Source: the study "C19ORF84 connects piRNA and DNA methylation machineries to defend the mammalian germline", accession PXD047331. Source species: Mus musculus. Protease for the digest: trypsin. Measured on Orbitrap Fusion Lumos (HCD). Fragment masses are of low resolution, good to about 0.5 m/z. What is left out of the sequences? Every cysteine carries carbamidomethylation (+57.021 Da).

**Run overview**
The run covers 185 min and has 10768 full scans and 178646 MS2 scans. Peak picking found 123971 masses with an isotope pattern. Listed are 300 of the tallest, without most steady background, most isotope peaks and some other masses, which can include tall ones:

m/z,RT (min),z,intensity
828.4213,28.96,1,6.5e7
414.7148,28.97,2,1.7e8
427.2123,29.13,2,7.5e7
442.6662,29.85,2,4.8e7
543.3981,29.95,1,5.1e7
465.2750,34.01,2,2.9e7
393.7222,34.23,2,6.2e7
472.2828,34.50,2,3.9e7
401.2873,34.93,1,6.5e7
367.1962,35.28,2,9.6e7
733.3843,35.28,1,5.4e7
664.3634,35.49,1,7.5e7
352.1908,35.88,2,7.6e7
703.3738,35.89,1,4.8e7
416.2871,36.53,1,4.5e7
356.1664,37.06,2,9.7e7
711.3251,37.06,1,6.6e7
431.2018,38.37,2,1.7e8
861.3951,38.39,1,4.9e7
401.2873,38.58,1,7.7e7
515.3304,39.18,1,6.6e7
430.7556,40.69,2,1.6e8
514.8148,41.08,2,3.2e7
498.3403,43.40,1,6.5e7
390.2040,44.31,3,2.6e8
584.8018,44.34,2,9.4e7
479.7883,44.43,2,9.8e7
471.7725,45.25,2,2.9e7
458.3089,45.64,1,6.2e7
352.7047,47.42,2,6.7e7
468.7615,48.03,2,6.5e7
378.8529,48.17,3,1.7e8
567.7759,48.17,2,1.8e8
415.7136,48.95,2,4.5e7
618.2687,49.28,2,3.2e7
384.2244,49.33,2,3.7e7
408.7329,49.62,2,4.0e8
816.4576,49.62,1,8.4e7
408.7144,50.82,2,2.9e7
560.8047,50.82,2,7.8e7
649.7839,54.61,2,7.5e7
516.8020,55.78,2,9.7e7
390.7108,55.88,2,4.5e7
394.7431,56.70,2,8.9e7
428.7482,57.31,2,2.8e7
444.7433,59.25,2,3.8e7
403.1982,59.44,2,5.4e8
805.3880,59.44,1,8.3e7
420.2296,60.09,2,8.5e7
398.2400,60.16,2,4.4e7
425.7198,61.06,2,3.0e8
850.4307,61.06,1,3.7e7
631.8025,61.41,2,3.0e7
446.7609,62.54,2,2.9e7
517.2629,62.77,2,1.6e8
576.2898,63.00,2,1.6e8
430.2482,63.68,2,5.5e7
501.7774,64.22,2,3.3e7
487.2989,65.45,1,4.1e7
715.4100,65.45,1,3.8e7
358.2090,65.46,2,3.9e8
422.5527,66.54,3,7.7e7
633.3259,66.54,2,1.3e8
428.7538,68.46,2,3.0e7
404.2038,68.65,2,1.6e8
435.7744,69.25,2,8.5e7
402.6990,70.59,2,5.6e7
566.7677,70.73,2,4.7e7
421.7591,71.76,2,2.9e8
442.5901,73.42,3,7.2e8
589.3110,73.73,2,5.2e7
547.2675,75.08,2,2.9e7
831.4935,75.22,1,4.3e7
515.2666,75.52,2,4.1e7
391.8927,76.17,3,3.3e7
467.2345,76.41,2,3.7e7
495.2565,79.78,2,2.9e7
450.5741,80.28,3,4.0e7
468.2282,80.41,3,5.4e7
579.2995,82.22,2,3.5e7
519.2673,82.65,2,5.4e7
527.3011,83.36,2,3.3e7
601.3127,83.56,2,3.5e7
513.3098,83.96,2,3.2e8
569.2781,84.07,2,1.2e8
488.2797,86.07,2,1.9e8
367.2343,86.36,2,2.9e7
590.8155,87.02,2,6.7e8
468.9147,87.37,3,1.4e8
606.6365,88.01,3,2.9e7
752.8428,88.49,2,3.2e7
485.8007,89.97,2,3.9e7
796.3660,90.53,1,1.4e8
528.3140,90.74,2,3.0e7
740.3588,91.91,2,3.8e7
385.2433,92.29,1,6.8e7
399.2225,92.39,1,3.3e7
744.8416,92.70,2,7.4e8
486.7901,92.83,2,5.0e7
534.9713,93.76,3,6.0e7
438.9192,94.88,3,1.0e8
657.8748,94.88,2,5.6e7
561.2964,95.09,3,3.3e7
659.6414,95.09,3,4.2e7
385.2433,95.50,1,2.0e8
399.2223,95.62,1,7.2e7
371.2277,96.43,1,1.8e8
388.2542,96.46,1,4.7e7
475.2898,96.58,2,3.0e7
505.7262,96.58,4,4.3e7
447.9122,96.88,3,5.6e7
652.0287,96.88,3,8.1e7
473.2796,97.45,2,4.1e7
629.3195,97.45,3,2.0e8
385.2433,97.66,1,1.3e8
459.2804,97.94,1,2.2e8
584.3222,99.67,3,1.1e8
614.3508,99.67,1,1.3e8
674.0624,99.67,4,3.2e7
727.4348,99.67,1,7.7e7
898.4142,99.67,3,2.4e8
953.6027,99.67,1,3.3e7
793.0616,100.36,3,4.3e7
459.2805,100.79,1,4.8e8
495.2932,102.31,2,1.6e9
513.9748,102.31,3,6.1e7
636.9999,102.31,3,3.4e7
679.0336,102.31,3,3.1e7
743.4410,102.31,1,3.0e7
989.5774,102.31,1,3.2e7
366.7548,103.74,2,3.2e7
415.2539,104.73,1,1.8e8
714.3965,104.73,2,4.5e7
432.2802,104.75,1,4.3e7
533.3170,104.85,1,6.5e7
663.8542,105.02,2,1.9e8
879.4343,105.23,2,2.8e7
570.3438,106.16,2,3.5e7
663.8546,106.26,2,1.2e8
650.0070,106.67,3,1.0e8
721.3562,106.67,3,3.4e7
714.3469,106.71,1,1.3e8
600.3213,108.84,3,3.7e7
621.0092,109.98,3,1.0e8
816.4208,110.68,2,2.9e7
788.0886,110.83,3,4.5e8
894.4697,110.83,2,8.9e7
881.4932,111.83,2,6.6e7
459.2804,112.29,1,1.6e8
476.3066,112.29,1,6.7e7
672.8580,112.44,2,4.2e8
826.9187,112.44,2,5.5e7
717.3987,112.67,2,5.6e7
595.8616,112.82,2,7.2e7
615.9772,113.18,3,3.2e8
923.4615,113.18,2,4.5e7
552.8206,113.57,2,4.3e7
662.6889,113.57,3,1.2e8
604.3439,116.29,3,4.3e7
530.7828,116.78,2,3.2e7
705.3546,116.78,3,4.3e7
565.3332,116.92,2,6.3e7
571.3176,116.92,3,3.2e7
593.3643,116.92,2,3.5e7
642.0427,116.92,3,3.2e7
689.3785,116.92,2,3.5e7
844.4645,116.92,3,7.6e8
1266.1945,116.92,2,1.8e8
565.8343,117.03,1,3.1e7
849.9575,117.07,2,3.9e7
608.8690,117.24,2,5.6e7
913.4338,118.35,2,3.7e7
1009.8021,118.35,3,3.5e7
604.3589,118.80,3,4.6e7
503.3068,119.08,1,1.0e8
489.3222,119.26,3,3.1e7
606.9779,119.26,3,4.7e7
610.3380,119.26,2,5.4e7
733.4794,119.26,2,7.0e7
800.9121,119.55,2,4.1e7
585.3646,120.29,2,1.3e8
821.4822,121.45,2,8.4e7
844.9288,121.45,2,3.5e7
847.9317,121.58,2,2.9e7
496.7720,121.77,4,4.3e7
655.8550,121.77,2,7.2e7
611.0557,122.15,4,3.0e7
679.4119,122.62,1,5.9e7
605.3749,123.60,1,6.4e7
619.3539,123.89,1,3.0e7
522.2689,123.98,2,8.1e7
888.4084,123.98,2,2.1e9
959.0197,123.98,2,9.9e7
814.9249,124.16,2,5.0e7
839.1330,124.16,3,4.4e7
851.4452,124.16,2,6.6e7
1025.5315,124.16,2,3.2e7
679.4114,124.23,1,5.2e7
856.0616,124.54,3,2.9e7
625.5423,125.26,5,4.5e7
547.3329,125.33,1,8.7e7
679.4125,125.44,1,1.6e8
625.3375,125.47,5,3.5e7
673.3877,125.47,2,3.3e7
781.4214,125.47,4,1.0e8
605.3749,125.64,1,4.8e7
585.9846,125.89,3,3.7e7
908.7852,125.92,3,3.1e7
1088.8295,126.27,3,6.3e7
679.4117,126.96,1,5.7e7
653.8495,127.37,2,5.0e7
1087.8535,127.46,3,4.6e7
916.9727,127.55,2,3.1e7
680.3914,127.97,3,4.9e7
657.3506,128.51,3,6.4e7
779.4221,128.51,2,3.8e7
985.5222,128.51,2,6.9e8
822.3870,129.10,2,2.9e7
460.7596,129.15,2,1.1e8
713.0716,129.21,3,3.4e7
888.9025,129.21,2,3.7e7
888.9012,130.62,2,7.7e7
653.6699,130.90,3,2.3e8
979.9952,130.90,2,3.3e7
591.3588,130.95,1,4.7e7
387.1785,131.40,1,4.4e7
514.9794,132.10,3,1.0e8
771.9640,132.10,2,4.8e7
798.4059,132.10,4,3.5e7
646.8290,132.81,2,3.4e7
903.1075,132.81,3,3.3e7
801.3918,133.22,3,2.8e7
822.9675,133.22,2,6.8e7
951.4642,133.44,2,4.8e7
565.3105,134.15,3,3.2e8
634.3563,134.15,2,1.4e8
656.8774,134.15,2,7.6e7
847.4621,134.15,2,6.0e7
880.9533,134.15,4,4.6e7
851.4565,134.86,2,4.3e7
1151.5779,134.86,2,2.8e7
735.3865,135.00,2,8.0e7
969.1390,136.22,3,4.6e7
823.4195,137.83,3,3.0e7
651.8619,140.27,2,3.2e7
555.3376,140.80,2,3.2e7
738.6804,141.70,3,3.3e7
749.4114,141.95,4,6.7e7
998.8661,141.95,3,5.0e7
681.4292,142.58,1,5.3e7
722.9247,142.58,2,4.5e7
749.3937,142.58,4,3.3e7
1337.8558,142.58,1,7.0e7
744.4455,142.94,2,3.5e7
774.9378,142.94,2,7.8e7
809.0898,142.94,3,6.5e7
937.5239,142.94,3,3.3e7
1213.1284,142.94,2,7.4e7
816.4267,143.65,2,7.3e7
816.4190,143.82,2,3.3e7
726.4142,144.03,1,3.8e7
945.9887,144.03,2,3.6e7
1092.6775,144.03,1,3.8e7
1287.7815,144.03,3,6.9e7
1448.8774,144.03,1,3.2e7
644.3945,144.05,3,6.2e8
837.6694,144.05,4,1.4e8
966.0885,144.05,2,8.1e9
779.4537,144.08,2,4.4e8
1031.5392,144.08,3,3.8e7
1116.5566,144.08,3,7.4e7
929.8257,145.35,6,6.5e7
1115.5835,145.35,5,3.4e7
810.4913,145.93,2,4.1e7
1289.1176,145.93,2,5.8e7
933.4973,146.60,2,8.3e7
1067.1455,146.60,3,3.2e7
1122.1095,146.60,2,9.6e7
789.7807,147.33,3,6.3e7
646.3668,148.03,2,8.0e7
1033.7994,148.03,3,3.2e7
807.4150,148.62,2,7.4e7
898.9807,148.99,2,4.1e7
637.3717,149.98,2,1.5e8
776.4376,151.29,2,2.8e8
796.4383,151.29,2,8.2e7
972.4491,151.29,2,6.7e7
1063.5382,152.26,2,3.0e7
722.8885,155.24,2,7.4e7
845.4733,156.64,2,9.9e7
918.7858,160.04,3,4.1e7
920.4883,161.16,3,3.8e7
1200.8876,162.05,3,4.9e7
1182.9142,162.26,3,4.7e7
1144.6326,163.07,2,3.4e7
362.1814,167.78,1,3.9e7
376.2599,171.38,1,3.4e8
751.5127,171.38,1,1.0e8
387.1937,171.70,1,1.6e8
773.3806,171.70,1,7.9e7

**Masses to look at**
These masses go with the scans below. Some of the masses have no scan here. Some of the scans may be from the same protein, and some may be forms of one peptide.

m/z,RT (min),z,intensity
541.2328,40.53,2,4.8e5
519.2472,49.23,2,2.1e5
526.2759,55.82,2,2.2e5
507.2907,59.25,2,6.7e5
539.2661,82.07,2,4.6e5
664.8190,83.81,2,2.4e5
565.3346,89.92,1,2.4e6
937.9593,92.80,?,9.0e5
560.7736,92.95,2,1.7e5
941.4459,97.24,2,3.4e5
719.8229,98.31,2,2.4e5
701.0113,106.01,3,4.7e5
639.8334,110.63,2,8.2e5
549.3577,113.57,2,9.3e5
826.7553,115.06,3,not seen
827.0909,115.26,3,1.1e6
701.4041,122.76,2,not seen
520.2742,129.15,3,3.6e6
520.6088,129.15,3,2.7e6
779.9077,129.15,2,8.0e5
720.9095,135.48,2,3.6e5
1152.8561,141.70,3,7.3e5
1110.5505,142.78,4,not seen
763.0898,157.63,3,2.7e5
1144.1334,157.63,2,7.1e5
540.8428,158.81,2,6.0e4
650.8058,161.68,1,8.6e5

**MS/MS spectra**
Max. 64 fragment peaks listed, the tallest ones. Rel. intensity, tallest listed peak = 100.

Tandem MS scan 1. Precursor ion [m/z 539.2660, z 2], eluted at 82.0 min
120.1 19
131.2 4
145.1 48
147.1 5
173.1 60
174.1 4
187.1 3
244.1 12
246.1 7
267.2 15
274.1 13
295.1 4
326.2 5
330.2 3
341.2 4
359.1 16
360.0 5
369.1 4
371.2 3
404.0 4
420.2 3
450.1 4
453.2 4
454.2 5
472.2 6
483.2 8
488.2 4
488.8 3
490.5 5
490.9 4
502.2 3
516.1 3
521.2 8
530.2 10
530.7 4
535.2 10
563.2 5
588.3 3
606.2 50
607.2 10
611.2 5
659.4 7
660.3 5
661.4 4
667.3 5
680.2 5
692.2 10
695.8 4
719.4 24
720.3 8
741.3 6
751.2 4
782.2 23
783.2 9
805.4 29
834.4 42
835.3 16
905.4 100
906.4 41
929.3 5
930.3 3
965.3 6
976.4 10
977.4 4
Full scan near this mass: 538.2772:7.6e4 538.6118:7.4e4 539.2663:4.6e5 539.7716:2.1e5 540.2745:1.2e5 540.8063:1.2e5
Leading candidate: TAADIADCLK - 99%
Source protein: Piwi-like protein 4 (Piwil4, Q8CGT6)
Peaks accounted for: y1 147.1 | y3 420.2 | y4 535.2 | y5 606.2 | y6 719.4 | y7 834.4 | y8 905.4 | y8 2+ 453.2 | y9 976.4 | y9 2+ 488.8 | b2 173.1 | b3 244.1 | b4 359.1 | b5 472.2 | y5-H2O 588.3 | b4-H2O 341.2 | b5-H2O 454.2 | a2 145.1 | parent-H2O 2+ 530.2 | b4 M+1 360.0 | y5 M+1 607.2 | y6 M+1 720.3 | y7 M+1 835.3 | y8 M+1 906.4 | y9 M+1 977.4

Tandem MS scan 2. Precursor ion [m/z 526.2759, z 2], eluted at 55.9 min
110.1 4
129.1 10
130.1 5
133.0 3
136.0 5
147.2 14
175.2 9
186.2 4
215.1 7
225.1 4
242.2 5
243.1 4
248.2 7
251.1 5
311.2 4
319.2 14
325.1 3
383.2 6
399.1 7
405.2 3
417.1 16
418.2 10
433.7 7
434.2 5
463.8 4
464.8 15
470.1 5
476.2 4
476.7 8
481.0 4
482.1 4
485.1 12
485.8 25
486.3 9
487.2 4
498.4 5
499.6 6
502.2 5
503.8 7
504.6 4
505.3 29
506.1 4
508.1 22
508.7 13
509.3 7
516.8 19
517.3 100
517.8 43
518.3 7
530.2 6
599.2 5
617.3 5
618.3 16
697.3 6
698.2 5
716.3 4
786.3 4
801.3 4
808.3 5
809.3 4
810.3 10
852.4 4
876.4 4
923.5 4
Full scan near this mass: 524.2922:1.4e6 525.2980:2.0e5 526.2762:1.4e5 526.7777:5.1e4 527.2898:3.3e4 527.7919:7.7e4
Leading candidate: QGTM(ox)LSVATK - 99%
Source protein: Piwi-like protein 4 (Piwil4, Q8CGT6)
Peaks accounted for: y1 147.2 | y2 248.2 | y3 319.2 | y5 505.3 | y6 618.3 | y9 923.5 | b2 186.2 | b4 434.2 | y1-H2O 129.1 | b4-NH3 417.1 | b5-NH3 530.2 | b6-NH3 617.3 | b7-NH3 716.3 | b8-H2O 786.3 | parent-H2O 2+ 517.3

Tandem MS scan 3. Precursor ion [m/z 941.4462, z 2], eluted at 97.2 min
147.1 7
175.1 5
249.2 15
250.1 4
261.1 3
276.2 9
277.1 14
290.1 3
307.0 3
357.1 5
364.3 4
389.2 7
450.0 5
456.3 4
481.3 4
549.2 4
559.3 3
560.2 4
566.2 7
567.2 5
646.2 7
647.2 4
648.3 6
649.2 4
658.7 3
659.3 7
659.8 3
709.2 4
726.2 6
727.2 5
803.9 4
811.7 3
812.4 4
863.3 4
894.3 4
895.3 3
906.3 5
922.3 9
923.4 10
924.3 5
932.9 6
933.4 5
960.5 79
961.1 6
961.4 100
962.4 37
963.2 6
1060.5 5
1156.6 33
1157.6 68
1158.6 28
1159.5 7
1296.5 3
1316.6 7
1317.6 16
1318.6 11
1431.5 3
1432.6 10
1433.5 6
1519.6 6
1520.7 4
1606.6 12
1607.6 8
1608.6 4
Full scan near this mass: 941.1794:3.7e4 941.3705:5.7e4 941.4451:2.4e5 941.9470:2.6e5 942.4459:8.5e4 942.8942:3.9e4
Leading candidate: YLSSDCPVPSQCVLTR - 99%
Source protein: Piwi-like protein 4 (Piwil4, Q8CGT6)
Peaks accounted for: y1 175.1 | y2 276.2 | y3 389.2 | y5 648.3 | y7 863.3 | y8 960.5 | y10 1156.6 | y11 1316.6 | y11 2+ 658.7 | y12 1431.5 | b2 277.1 | b3 364.3 | b5 566.2 | b6 726.2 | b8 922.3 | b14 1606.6 | b5-NH3 549.2 | b6-NH3 709.2 | a2 249.2 | b14 M+1 1607.6

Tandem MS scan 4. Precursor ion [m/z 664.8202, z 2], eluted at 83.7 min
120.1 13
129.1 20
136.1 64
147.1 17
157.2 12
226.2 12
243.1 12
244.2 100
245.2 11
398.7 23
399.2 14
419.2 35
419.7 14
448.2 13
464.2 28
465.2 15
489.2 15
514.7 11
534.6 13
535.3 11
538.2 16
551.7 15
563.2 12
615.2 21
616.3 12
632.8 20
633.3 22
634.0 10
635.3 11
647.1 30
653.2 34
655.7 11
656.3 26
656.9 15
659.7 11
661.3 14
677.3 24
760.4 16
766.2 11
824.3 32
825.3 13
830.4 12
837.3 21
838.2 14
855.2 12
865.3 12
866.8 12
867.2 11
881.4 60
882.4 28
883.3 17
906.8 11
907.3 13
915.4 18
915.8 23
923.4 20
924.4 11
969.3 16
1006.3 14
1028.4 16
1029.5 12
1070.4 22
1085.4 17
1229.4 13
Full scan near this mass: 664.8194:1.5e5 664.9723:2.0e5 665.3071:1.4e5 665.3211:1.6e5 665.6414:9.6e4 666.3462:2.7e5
Leading candidate: VGGSM(ox)GFNVGYPK - 99%
Source protein: Piwi-like protein 4 (Piwil4, Q8CGT6)
Peaks accounted for: y1 147.1 | y2 244.2 | y4 464.2 | y5 563.2 | y6 677.3 | y7 824.3 | y8 881.4 | y9 1028.4 | y9 2+ 514.7 | y12 1229.4 | y12 2+ 615.2 | b2 157.2 | b5 448.2 | b8 766.2 | b9 865.3 | b11 1085.4 | a2 or y1-H2O 129.1 | parent-H2O 2+ 655.7 | imm. F 120.1 | imm. Y 136.1 | y7 M+1 825.3 | y8 M+1 882.4 | y9 M+1 1029.5

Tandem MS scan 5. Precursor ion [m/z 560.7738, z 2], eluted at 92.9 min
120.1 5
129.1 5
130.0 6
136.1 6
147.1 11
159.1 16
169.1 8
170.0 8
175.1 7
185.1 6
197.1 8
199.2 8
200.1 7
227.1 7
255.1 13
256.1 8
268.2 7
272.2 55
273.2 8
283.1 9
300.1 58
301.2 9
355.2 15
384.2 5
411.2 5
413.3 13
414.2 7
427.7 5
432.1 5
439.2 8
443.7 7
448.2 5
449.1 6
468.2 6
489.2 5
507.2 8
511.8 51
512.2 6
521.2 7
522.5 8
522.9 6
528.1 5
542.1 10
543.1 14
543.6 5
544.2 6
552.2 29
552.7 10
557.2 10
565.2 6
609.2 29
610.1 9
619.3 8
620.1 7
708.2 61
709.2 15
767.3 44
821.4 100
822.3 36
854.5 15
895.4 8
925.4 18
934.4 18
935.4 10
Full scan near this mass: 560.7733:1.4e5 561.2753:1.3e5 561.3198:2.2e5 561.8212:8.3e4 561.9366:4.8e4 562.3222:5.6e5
Leading candidate: WLIVCCNR - 99%
Source protein: Piwi-like protein 4 (Piwil4, Q8CGT6)
Peaks accounted for: y1 175.1 | y3 449.1 | y4 609.2 | y5 708.2 | y6 821.4 | y6 2+ 411.2 | y7 934.4 | b2 300.1 | b3 413.3 | b4 512.2 | y3-NH3 432.1 | b2-NH3 283.1 | a2 272.2 | y4 M+1 610.1 | y5 M+1 709.2 | y6 M+1 822.3 | y7 M+1 935.4

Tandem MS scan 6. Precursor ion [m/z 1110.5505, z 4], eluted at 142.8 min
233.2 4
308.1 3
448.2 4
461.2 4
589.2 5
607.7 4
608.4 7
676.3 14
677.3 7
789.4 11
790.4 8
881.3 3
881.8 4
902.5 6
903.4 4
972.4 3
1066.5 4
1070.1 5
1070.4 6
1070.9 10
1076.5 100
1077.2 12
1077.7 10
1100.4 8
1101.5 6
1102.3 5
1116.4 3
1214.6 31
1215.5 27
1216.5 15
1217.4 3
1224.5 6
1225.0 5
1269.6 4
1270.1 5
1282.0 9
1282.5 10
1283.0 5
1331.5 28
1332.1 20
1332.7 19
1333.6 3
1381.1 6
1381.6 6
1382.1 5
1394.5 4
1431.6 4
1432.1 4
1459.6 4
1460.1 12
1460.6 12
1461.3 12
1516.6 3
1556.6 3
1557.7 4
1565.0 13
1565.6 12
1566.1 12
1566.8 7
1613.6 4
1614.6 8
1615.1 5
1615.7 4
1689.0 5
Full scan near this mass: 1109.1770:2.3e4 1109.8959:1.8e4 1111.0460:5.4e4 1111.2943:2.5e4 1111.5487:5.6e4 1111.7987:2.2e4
Leading candidate: LFASTDHTVQNPPLGTVVDSEATRPEWYDFYLISQTANR - 99%
Source protein: Piwi-like protein 4 (Piwil4, Q8CGT6)
Peaks accounted for: y4 461.2 | y5 589.2 | y6 676.3 | y7 789.4 | y8 902.5 | y21 2+ 1282.0 | y22 2+ 1331.5 | y25 2+ 1460.1 | y27 2+ 1565.0 | b9 972.4 | b10 1100.4 | b11 1214.6 | b11 2+ 607.7 | a2 233.2 | y6 M+1 677.3 | b10 M+1 1101.5 | b11 M+1 1215.5

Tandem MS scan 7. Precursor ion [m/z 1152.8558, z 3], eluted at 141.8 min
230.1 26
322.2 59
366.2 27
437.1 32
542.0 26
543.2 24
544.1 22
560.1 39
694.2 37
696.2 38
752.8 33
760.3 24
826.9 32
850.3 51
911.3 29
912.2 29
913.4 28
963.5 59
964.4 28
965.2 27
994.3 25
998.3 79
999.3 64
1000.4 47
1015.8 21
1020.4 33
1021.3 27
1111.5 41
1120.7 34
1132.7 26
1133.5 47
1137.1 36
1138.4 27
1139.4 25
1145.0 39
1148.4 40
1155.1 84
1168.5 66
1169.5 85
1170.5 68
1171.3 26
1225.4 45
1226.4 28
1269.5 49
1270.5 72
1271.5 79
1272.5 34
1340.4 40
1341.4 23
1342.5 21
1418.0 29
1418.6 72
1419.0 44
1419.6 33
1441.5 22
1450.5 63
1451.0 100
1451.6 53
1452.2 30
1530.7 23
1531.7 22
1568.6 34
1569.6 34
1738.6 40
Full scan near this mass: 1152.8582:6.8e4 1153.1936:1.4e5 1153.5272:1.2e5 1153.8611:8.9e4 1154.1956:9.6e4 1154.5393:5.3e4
Leading candidate: NDNSEPQM(ox)VHLM(ox)PELCFLTGLSSQATSDFR - 90%
Source protein: Piwi-like protein 4 (Piwil4, Q8CGT6)
Peaks accounted for: y2 322.2 | y3 437.1 | y6 696.2 | y8 911.3 | y9 998.3 | y10 1111.5 | y12 1269.5 | b2 230.1 | b5 560.1 | b28 2+ 1568.6 | b5-H2O 542.0 | y20 2+ or b19 2+ 1145.0 | b10 or y11 1168.5 | y9 M+1 999.3

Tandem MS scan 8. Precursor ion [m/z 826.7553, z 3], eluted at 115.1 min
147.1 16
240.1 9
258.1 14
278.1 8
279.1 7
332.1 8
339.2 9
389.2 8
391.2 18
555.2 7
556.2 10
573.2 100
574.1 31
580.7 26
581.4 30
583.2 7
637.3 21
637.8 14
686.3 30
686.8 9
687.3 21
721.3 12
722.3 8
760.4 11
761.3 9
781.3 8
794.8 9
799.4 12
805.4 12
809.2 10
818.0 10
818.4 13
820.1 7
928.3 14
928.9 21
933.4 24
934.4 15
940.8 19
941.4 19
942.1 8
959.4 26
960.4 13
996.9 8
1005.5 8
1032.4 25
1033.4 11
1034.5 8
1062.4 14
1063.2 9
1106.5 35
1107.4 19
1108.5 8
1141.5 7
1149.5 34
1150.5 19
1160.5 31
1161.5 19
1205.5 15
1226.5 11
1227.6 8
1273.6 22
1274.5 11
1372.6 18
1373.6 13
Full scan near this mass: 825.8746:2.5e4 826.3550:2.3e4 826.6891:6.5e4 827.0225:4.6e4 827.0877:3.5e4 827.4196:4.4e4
Leading candidate: AIQVHGDPDVQLVM(ox)CILPSNQK - 99%
Source protein: Piwi-like protein 4 (Piwil4, Q8CGT6)
Peaks accounted for: y1 147.1 | y3 389.2 | y5 573.2 | y6 686.3 | y7 799.4 | y8 959.4 | y9 1106.5 | y10 1205.5 | b7 721.3 | b8 818.4 | b9 933.4 | b10 1032.4 | b11 1160.5 | b11 2+ 580.7 | b12 1273.6 | b12 2+ 637.3 | b13 1372.6 | b13 2+ 686.8 | b14 2+ 760.4 | y2-NH3 258.1 | y5-H2O 555.2 | y5-NH3 556.2 | y5-H2O 2+ 278.1 | y8-H2O 941.4 | y5 M+1 574.1 | b7 M+1 722.3 | b9 M+1 934.4 | y8 M+1 960.4 | b10 M+1 1033.4 | y9 M+1 1107.4 | b11 M+1 1161.5 | b12 M+1 1274.5 | b13 M+1 1373.6

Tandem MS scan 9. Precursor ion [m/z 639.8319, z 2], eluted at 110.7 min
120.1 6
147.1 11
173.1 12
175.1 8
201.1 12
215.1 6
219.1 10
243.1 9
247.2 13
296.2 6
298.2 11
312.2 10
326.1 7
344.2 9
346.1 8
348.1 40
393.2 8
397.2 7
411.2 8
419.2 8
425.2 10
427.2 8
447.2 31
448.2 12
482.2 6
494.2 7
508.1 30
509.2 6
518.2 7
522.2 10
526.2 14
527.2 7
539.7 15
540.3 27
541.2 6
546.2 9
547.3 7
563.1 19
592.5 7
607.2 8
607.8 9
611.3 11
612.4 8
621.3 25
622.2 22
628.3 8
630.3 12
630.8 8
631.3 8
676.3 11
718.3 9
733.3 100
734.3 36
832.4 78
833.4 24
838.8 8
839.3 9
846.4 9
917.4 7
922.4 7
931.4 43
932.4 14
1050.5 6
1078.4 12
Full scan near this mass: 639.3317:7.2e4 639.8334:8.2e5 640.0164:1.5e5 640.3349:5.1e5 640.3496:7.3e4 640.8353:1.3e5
Leading candidate: SLM(ox)VVGIDICR - 99%
Source protein: Piwi-like protein 4 (Piwil4, Q8CGT6)
Peaks accounted for: y1 175.1 | y3 448.2 | y4 563.1 | y5 676.3 | y6 733.3 | y7 832.4 | y8 931.4 | y9 1078.4 | y9 2+ 539.7 | b2 201.1 | b3 348.1 | b4 447.2 | b5 546.2 | a2 173.1 | a4 419.2 | a5 518.2 | parent-H2O 2+ 630.8 | y6 M+1 734.3 | y7 M+1 833.4 | y8 M+1 932.4

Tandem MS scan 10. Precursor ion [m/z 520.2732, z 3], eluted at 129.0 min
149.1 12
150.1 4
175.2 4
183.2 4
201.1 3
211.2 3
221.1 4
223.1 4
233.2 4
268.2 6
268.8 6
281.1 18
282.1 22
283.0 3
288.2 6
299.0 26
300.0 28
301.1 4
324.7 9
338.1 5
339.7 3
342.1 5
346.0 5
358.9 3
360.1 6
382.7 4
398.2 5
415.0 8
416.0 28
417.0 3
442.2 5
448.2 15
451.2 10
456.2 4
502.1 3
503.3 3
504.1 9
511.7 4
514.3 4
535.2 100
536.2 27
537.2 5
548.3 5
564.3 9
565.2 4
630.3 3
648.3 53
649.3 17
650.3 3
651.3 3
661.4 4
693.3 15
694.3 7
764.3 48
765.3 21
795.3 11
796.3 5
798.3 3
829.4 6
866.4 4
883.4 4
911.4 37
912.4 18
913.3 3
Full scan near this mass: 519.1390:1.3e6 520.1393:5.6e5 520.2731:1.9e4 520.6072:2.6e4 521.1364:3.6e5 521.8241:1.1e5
Leading candidate: AEHLIEAFLSCLR - 99%
Source protein: Piwi-like protein 4 (Piwil4, Q8CGT6)
Peaks accounted for: y1 175.2 | y2 288.2 | y3 448.2 | y4 535.2 | y5 648.3 | y5 2+ 324.7 | y6 795.3 | y6 2+ 398.2 | y7 866.4 | b2 201.1 | b3 338.1 | b4 451.2 | b5 564.3 | b6 693.3 | b7 764.3 | b7 2+ 382.7 | b8 911.4 | b8 2+ 456.2 | y5-H2O 630.3 | y4 M+1 536.2 | b5 M+1 565.2 | y5 M+1 649.3 | b6 M+1 694.3 | b7 M+1 765.3 | y6 M+1 796.3 | b8 M+1 912.4

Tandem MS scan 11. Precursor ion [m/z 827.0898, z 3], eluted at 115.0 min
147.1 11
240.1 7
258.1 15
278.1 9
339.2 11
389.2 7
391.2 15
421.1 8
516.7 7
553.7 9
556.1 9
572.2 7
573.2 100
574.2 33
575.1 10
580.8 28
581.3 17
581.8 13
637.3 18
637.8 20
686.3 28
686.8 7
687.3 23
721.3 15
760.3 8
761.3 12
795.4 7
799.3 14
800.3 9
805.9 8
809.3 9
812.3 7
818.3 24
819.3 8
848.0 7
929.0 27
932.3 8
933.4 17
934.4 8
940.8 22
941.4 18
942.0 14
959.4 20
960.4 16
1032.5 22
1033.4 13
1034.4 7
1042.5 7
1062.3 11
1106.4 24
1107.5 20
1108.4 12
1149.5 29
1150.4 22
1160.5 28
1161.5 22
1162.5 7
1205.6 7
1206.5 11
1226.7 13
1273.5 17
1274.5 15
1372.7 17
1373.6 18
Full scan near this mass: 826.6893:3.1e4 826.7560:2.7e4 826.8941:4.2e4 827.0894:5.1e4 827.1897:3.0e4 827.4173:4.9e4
Leading candidate: AIQVHGDPDVQLVM(ox)CILPSNQK with an M+1 precursor - 99%
Source protein: Piwi-like protein 4 (Piwil4, Q8CGT6)
Peaks accounted for: y1 147.1 | y3 389.2 | y5 573.2 | y6 686.3 | y7 799.3 | y8 959.4 | y9 1106.4 | y9 2+ 553.7 | y10 1205.6 | b7 721.3 | b8 818.3 | b9 933.4 | b10 1032.5 | b10 2+ 516.7 | b11 1160.5 | b11 2+ 580.8 | b12 1273.5 | b12 2+ 637.8 | b13 1372.7 | b13 2+ 686.8 | b14 2+ 760.3 | y2-NH3 258.1 | y5-NH3 556.1 | y8-H2O 941.4 | y5 M+1 574.2 | b8 M+1 819.3 | b9 M+1 934.4 | b10 M+1 1033.4 | y9 M+1 1107.5 | b11 M+1 1161.5 | b12 M+1 1274.5

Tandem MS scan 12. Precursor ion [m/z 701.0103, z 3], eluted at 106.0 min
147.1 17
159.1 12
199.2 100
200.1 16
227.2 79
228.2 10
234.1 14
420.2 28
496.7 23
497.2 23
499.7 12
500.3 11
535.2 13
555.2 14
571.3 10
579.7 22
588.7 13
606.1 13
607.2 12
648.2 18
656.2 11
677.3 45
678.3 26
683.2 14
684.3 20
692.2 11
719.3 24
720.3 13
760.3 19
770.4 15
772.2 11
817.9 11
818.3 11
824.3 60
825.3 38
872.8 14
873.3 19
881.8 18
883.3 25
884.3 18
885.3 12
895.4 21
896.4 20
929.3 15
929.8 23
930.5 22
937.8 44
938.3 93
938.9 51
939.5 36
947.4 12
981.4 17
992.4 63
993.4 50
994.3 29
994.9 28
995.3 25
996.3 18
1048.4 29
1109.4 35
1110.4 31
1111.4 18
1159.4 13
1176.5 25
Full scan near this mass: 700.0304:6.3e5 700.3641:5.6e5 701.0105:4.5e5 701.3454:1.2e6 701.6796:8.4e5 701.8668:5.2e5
Leading candidate: ILLQDHTCQPAFAADWSK - 99%
Source protein: Piwi-like protein 4 (Piwil4, Q8CGT6)
Peaks accounted for: y1 147.1 | y2 234.1 | y3 420.2 | y4 535.2 | y5 606.1 | y6 677.3 | y7 824.3 | y8 895.4 | y9 992.4 | y9 2+ 497.2 | y13 2+ 760.3 | y15 2+ 881.8 | y16 2+ 938.3 | b2 227.2 | b8 981.4 | b9 1109.4 | b9 2+ 555.2 | a2 199.2 | imm. W 159.1 | y6 M+1 678.3 | y7 M+1 825.3 | y9 M+1 993.4 | b9 M+1 1110.4

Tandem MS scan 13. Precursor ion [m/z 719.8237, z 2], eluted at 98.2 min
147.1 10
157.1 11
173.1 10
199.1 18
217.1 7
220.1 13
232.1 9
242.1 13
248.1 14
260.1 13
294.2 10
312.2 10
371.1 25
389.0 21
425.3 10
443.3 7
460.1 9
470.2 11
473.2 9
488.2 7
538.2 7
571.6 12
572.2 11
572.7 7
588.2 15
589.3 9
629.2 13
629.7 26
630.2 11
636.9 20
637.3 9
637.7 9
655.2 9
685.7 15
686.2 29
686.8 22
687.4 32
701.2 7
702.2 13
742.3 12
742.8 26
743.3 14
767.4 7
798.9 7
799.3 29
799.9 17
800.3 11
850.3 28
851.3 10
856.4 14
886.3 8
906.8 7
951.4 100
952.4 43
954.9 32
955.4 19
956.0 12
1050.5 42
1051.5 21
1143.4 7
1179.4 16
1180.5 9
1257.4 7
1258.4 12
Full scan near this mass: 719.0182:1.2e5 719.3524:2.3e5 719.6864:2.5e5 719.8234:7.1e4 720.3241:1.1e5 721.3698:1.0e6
Leading candidate: DGSEVTYVDYYK - 99%
Source protein: Piwi-like protein 4 (Piwil4, Q8CGT6)
Peaks accounted for: y1 147.1 | y3 473.2 | y4 588.2 | y5 687.4 | y6 850.3 | y7 951.4 | y8 1050.5 | y9 1179.4 | b2 173.1 | b3 260.1 | b4 389.0 | b5 488.2 | b3-H2O 242.1 | b4-H2O 371.1 | b5-H2O 470.2 | a3 232.1 | a5 460.1 | y7 M+1 952.4 | y8 M+1 1051.5 | y9 M+1 1180.5

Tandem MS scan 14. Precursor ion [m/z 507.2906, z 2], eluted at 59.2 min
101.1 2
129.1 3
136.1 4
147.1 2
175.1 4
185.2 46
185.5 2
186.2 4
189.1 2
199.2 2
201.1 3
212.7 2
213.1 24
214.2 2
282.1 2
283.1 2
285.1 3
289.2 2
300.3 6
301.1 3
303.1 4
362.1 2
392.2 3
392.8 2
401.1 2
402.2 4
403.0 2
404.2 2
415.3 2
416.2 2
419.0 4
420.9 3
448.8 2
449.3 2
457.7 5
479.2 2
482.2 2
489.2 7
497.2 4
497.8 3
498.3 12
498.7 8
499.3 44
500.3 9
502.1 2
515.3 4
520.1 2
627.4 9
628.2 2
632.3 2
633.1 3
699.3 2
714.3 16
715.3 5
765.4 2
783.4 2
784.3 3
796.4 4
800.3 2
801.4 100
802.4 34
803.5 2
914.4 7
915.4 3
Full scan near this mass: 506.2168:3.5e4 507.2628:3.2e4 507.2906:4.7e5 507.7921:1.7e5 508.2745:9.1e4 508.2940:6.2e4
Leading candidate: VLSSQPLNR - 99%
Source protein: Piwi-like protein 4 (Piwil4, Q8CGT6)
Peaks accounted for: y1 175.1 | y2 289.2 | y3 402.2 | y4 499.3 | y5 627.4 | y6 714.3 | y7 801.4 | y8 914.4 | y8 2+ 457.7 | b2 213.1 | b3 300.3 | b5 515.3 | y7-NH3 784.3 | b5-H2O 497.2 | a2 185.2 | y4 M+1 500.3 | y5 M+1 628.2 | y6 M+1 715.3 | y7 M+1 802.4 | y8 M+1 915.4

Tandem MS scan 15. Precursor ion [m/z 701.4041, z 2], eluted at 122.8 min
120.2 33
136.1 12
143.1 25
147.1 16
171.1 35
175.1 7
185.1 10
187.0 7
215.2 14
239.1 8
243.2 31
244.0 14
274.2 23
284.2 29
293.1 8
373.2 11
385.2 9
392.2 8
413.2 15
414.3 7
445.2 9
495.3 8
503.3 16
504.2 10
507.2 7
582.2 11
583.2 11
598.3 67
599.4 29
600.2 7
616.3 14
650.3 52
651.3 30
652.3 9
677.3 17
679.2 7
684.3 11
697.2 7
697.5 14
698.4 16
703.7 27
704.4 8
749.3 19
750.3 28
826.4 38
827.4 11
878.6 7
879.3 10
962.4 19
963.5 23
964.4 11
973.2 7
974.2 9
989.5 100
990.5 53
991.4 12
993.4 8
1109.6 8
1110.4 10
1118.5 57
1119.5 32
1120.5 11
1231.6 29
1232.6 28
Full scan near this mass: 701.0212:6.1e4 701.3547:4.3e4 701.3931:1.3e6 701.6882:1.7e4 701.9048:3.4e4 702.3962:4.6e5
Leading candidate: AVLEYEVPQLLK - 99%
Source protein: Piwi-like protein 4 (Piwil4, Q8CGT6)
Peaks accounted for: y1 147.1 | y3 373.2 | y5 598.3 | y7 826.4 | y8 989.5 | y8 2+ 495.3 | y9 1118.5 | y10 1231.6 | y10 2+ 616.3 | b2 171.1 | b3 284.2 | b4 413.2 | a2 143.1 | a4 385.2 | a6 677.3 | imm. Y 136.1 | y5 M+1 599.4 | y7 M+1 827.4 | y8 M+1 990.5 | y9 M+1 1119.5

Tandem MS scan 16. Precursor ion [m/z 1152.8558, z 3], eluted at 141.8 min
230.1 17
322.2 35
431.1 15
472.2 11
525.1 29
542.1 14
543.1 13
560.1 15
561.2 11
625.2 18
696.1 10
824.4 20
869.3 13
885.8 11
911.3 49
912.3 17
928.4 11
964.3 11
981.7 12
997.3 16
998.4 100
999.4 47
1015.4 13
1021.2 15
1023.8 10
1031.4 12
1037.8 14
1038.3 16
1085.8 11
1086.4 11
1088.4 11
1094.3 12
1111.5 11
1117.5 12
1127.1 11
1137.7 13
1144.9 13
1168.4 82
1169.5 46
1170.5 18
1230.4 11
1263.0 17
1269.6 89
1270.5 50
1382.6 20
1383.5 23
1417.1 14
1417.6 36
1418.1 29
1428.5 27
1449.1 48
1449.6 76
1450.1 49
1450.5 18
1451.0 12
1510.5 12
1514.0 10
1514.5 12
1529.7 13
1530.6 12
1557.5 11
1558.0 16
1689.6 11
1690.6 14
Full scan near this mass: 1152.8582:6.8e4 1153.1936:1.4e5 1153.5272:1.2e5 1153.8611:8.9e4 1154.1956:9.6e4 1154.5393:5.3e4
The same precursor as scan 7 and at about the same time. Shared peaks include scan 7's b2, b5, y2, y8, y9, y10 and y12.
Leading candidate: NDNSEPQM(ox)VHLM(ox)PELCFLTGLSSQATSDFR - 99%
Source protein: Piwi-like protein 4 (Piwil4, Q8CGT6)
Peaks accounted for: y2 322.2 | y5 625.2 | y7 824.4 | y8 911.3 | y9 998.4 | y10 1111.5 | y12 1269.6 | y13 1382.6 | y14 1529.7 | y15 1689.6 | y18 2+ 1015.4 | y19 2+ 1088.4 | y22 2+ 1263.0 | y25 2+ 1449.6 | y26 2+ 1514.0 | y27 2+ 1557.5 | b2 230.1 | b4 431.1 | b5 560.1 | b9 1031.4 | b12 1428.5 | b16 2+ 964.3 | b17 2+ 1037.8 | b18 2+ 1094.3 | b21 2+ 1230.4 | b25 2+ 1417.1 | b27 2+ 1510.5 | b5-H2O 542.1 | b19 2+ or y20 2+ 1144.9 | b10 or y11 1168.4 | y8 M+1 912.3 | y9 M+1 999.4 | y12 M+1 1270.5 | y14 M+1 1530.6 | y15 M+1 1690.6

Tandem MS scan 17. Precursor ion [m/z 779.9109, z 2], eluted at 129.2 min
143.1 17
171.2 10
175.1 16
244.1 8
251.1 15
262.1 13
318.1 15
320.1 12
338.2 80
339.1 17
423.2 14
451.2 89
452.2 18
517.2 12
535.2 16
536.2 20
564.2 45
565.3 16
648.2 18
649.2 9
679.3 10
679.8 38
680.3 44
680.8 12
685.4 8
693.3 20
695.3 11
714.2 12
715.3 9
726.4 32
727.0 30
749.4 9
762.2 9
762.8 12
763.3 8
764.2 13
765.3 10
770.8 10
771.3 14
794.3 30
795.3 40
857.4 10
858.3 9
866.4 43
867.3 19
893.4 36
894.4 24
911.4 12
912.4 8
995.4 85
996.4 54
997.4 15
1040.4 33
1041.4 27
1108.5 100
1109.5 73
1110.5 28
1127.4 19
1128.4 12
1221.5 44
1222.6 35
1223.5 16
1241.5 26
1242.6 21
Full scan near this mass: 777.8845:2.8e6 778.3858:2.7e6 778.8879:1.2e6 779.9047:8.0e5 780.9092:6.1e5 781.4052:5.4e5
The same neutral mass as scan 10, at another charge and at about the same time. Shared peaks include scan 10's b6, b7, b8, y1, y4, y5, y6 and y7.
Leading candidate: AEHLIEAFLSCLR - 90%
Source protein: Piwi-like protein 4 (Piwil4, Q8CGT6)
Peaks accounted for: y1 175.1 | y4 535.2 | y5 648.2 | y6 795.3 | y7 866.4 | y8 995.4 | y9 1108.5 | y10 1221.5 | y11 2+ 680.3 | b3 338.2 | b4 451.2 | b5 564.2 | b6 693.3 | b7 764.2 | b8 911.4 | y4-H2O 517.2 | b3-H2O 320.1 | b8-H2O 893.4 | a4 423.2 | a5 536.2 | parent-H2O 2+ 770.8 | b4 M+1 452.2 | b5 M+1 565.3 | y5 M+1 649.2 | y7 M+1 867.3 | b8-H2O M+1 894.4 | b8 M+1 912.4 | y8 M+1 996.4 | y9 M+1 1109.5 | y10 M+1 1222.6

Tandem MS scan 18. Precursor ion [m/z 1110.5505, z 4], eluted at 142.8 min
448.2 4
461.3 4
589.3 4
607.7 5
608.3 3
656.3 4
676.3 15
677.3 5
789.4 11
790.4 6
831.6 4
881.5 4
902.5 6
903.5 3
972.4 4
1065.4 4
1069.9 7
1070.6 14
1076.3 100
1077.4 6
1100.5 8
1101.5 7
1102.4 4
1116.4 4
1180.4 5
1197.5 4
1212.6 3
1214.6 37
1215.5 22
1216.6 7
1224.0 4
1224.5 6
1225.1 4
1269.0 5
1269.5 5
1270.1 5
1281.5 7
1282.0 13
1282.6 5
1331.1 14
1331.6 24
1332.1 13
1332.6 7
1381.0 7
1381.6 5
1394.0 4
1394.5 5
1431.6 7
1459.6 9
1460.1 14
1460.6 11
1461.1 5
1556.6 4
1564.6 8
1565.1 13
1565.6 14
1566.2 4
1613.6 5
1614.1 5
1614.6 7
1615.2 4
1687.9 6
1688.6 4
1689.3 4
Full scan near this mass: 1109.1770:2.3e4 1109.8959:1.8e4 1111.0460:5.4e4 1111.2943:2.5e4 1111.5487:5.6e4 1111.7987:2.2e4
Same precursor as scan 6 and at about the same time. Shared peaks include scan 6's y5, y6, y7, y8, y21 2+, y22 2+, y25 2+ and y27 2+.
Leading candidate: LFASTDHTVQNPPLGTVVDSEATRPEWYDFYLISQTANR - 99%
Source protein: Piwi-like protein 4 (Piwil4, Q8CGT6)
Peaks accounted for: y4 461.3 | y5 589.3 | y6 676.3 | y7 789.4 | y8 902.5 | y9 1065.4 | y10 1212.6 | y19 2+ 1180.4 | y20 2+ 1224.0 | y21 2+ 1282.0 | y22 2+ 1331.6 | y25 2+ 1460.1 | y27 2+ 1565.1 | y28 3+ 1076.3 | b9 972.4 | b10 1100.5 | b11 1214.6 | b11 2+ 607.7 | b12 2+ 656.3 | b30 2+ 1687.9 | b11-NH3 1197.5 | y6 M+1 677.3 | y7 M+1 790.4 | b10 M+1 1101.5 | b11 M+1 1215.5

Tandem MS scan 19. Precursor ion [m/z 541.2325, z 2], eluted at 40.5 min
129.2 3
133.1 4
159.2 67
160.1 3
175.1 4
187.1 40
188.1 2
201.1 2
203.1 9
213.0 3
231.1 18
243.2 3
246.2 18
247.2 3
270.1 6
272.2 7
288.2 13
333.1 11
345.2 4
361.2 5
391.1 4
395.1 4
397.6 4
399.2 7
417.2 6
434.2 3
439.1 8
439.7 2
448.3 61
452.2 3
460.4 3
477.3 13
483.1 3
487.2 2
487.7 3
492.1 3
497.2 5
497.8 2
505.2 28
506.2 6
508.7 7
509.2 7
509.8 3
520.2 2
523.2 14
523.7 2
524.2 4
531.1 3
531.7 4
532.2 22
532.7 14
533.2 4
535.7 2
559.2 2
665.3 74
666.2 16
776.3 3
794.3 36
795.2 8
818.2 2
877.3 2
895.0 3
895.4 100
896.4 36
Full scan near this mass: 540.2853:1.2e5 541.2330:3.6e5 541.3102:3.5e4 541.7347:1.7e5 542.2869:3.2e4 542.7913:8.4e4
Leading candidate: SVTECGSDAR - 99%
Source protein: Piwi-like protein 4 (Piwil4, Q8CGT6)
Peaks accounted for: y1 175.1 | y2 246.2 | y3 361.2 | y5 505.2 | y6 665.3 | y6 2+ 333.1 | y7 794.3 | y7 2+ 397.6 | y8 895.4 | b2 187.1 | b3 288.2 | b4 417.2 | y5-H2O 487.2 | y7-H2O 776.3 | y8-H2O 877.3 | y8-H2O 2+ 439.1 | b3-H2O 270.1 | b4-H2O 399.2 | b5-H2O 559.2 | b8-H2O 818.2 | a2 159.2 | y4 or y8 2+ 448.3 | parent-H2O 2+ 532.2 | y5 M+1 506.2 | y6 M+1 666.2 | y7 M+1 795.2 | y8 M+1 896.4

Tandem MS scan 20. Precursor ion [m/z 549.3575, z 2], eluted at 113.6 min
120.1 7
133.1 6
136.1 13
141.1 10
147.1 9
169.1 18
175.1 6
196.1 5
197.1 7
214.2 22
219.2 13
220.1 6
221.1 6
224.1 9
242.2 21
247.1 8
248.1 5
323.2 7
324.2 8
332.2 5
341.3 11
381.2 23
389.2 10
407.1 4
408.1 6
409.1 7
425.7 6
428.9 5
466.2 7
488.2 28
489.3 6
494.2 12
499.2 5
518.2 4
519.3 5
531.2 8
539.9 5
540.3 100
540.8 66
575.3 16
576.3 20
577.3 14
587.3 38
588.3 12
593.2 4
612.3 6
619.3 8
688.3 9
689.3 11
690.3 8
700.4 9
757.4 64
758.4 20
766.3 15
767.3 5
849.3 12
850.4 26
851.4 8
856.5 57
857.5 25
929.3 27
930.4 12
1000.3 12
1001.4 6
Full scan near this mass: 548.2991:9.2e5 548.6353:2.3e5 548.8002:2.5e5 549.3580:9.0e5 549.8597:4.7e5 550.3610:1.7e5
Leading candidate: QLVGLVVLTR - 99%
Source protein: Piwi-like protein 4 (Piwil4, Q8CGT6)
Peaks accounted for: y1 175.1 | y3 389.2 | y4 488.2 | y5 587.3 | y6 700.4 | y7 757.4 | y8 856.5 | y8 2+ 428.9 | b2 242.2 | b3 341.3 | b2-H2O 224.1 | b3-H2O 323.2 | b3-NH3 324.2 | b4-NH3 381.2 | b5-NH3 494.2 | b6-NH3 593.2 | a2 214.2 | parent-H2O 2+ 540.3 | y4 M+1 489.3 | y5 M+1 588.3 | y7 M+1 758.4 | y8 M+1 857.5

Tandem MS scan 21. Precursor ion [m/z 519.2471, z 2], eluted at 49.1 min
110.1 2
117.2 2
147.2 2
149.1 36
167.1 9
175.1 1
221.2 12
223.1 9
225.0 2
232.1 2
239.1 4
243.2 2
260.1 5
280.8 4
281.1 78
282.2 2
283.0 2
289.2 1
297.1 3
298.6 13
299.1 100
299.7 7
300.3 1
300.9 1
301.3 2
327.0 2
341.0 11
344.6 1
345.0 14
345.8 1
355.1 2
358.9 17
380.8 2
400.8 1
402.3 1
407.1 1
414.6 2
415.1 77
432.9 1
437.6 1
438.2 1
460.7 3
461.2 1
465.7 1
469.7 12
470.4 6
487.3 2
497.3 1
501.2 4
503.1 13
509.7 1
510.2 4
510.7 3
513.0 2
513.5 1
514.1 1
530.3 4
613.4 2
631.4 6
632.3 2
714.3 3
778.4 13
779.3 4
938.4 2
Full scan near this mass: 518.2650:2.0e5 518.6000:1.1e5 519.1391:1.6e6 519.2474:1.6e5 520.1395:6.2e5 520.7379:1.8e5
Leading candidate: VCM(ox)TGALNR - 90%
Source protein: Piwi-like protein 4 (Piwil4, Q8CGT6)
Peaks accounted for: y5 530.3 | y6 631.4 | y7 778.4 | y8 2+ 469.7 | b2 260.1 | y8-H2O 2+ 460.7 | parent-H2O 2+ 510.2 | y6 M+1 632.3 | y7 M+1 779.3

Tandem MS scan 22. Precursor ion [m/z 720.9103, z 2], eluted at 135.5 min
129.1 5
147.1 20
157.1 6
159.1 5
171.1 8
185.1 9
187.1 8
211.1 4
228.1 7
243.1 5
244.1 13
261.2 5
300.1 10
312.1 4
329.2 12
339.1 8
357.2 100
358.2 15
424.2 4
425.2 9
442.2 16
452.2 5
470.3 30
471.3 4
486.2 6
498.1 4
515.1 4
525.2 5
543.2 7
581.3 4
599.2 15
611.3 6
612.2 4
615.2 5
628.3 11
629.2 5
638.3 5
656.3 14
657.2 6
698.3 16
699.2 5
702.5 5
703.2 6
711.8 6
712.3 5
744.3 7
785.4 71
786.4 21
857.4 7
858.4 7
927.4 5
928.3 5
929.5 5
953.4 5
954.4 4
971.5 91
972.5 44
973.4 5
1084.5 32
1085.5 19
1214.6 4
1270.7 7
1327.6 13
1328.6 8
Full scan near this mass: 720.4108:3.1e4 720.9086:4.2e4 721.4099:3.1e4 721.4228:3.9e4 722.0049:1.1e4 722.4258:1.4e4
Leading candidate: LGGELWSVEIPLK - 99%
Source protein: Piwi-like protein 4 (Piwil4, Q8CGT6)
Peaks accounted for: y1 147.1 | y3 357.2 | y4 470.3 | y5 599.2 | y6 698.3 | y7 785.4 | y8 2+ 486.2 | y11 1270.7 | y12 1327.6 | b2 171.1 | b3 228.1 | b6 656.3 | y1-H2O 129.1 | y2-NH3 243.1 | y5-H2O 581.3 | b3-NH3 211.1 | b4-H2O 339.1 | b5-H2O 452.2 | b6-H2O 638.3 | a4 329.2 | a5 442.2 | a6 628.3 | y8 or b9 971.5 | y9 or b10 1084.5 | imm. W 159.1 | y3 M+1 358.2 | y4 M+1 471.3 | b6 M+1 657.2 | y6 M+1 699.2 | y7 M+1 786.4 | y12 M+1 1328.6

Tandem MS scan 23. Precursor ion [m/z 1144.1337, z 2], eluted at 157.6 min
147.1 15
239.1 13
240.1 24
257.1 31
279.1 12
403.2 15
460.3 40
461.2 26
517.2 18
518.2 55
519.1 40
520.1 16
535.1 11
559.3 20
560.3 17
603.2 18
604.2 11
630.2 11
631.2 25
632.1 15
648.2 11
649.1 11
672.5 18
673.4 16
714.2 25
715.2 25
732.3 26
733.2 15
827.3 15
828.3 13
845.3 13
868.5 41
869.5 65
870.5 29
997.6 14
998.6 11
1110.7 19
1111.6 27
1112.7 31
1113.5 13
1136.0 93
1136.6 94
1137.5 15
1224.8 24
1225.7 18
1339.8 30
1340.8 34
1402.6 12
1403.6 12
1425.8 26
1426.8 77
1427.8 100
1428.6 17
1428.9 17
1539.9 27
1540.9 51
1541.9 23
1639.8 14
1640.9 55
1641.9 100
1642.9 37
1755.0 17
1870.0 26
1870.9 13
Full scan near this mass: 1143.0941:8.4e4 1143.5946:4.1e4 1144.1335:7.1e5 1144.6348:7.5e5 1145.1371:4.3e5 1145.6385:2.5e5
Leading candidate: QQYDITLSDLNQPVLVSLLK - 99%
Source protein: Piwi-like protein 4 (Piwil4, Q8CGT6)
Peaks accounted for: y1 147.1 | y4 460.3 | y5 559.3 | y6 672.5 | y8 868.5 | y10 1110.7 | y13 1425.8 | y15 1639.8 | b2 257.1 | b4 535.1 | b5 648.2 | b2-H2O 239.1 | b2-NH3 240.1 | b3-NH3 403.2 | b4-H2O 517.2 | b4-NH3 518.2 | b5-H2O 630.2 | b5-NH3 631.2 | b6-NH3 732.3 | b7-NH3 845.3 | b12-NH3 1402.6 | parent-NH3 2+ 1136.0 | b6-NH3 M+1 733.2 | b12-NH3 M+1 1403.6

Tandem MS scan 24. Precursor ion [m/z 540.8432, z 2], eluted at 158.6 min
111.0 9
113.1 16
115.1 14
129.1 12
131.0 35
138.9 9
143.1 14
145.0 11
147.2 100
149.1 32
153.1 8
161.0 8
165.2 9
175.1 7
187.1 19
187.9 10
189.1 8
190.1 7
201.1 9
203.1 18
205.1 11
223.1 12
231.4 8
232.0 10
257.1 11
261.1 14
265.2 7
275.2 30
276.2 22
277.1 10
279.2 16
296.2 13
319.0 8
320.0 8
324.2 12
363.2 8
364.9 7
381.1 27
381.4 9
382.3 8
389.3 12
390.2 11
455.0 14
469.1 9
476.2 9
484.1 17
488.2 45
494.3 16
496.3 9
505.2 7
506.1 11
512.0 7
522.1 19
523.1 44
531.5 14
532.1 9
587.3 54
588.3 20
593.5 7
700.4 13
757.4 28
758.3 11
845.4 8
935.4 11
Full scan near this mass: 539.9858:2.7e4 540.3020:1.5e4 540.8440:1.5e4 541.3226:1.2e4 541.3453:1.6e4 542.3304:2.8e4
Compared with scan 20, this peptide measures about 17.03 Da lighter. The peaks in common include that scan's y1, y3, y4, y5, y6 and y7. Shifted by that mass: that scan's b3 to 324.2.
Leading candidate: (pyro)-QLVGLVVLTR - 99%
Source protein: Piwi-like protein 4 (Piwil4, Q8CGT6)
Peaks accounted for: y1 175.1 | y3 389.3 | y4 488.2 | y5 587.3 | y6 700.4 | y7 757.4 | b3 324.2 | b4 381.1 | b5 494.3 | b4-H2O 363.2 | b5-H2O 476.2 | y5 M+1 588.3 | y7 M+1 758.3

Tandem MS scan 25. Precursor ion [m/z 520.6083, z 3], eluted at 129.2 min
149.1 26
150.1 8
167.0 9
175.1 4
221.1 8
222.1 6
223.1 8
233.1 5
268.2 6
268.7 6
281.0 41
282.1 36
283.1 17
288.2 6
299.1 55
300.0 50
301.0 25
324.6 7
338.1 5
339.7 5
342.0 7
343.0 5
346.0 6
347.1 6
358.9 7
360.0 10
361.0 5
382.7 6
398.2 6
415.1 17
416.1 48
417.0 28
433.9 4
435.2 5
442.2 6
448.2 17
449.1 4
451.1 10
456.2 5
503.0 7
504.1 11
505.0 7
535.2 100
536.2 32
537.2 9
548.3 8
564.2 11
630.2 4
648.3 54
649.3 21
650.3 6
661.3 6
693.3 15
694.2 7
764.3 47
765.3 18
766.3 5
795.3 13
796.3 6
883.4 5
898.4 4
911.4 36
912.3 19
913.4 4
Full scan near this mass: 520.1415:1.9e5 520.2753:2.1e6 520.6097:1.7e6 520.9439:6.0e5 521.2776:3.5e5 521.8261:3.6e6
Leading candidate: AEHLIEAFLSCLR with an M+1 precursor - 99%
Source protein: Piwi-like protein 4 (Piwil4, Q8CGT6)
Peaks accounted for: y1 175.1 | y2 288.2 | y3 448.2 | y4 535.2 | y4 2+ 268.2 | y5 648.3 | y5 2+ 324.6 | y6 795.3 | y6 2+ 398.2 | y7 2+ 433.9 | b4 451.1 | b5 564.2 | b6 693.3 | b6 2+ 347.1 | b7 764.3 | b7 2+ 382.7 | b8 911.4 | b8 2+ 456.2 | y5-H2O 630.2 | y3 M+1 449.1 | y4 M+1 536.2 | y5 M+1 649.3 | b6 M+1 694.2 | b7 M+1 765.3 | y6 M+1 796.3 | b8 M+1 912.3

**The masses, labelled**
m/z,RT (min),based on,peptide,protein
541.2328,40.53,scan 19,SVTECGSDAR,Piwil4
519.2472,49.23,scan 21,VCM(ox)TGALNR,Piwil4
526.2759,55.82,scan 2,QGTM(ox)LSVATK,Piwil4
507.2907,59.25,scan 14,VLSSQPLNR,Piwil4
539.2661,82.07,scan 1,TAADIADCLK,Piwil4
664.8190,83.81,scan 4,VGGSM(ox)GFNVGYPK,Piwil4
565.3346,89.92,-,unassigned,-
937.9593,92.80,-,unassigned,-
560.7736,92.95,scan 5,WLIVCCNR,Piwil4
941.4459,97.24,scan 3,YLSSDCPVPSQCVLTR,Piwil4
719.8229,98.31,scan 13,DGSEVTYVDYYK,Piwil4
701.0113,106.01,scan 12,ILLQDHTCQPAFAADWSK,Piwil4
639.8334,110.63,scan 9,SLM(ox)VVGIDICR,Piwil4
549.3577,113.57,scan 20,QLVGLVVLTR,Piwil4
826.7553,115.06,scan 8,AIQVHGDPDVQLVM(ox)CILPSNQK,Piwil4
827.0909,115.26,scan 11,AIQVHGDPDVQLVM(ox)CILPSNQK with an M+1 precursor,Piwil4
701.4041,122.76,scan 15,AVLEYEVPQLLK,Piwil4
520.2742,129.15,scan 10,AEHLIEAFLSCLR,Piwil4
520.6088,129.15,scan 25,AEHLIEAFLSCLR with an M+1 precursor,Piwil4
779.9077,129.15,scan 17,AEHLIEAFLSCLR,Piwil4
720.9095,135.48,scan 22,LGGELWSVEIPLK,Piwil4
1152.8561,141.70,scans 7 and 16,NDNSEPQM(ox)VHLM(ox)PELCFLTGLSSQATSDFR,Piwil4
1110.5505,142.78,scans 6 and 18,LFASTDHTVQNPPLGTVVDSEATRPEWYDFYLISQTANR,Piwil4
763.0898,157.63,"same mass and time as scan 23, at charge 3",QQYDITLSDLNQPVLVSLLK,Piwil4
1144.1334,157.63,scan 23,QQYDITLSDLNQPVLVSLLK,Piwil4
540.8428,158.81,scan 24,(pyro)-QLVGLVVLTR,Piwil4
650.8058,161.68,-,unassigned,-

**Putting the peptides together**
- Scans 1, 2, 3, 4, 5, 6, 7, 8, 9, 10, 11, 12, 13, 14, 15, 16, 17, 18, 19, 20, 21, 22, 23, 24 and 25: 19 peptides of Piwi-like protein 4 (Piwil4, Q8CGT6). These scans cover residues 291-300, 325-356, 360-389, 449-466, 473-502, 504-516, 530-551, 560-575, 580-589, 598-621, 653-671, 697-718 and 735-773 of its 848 residues.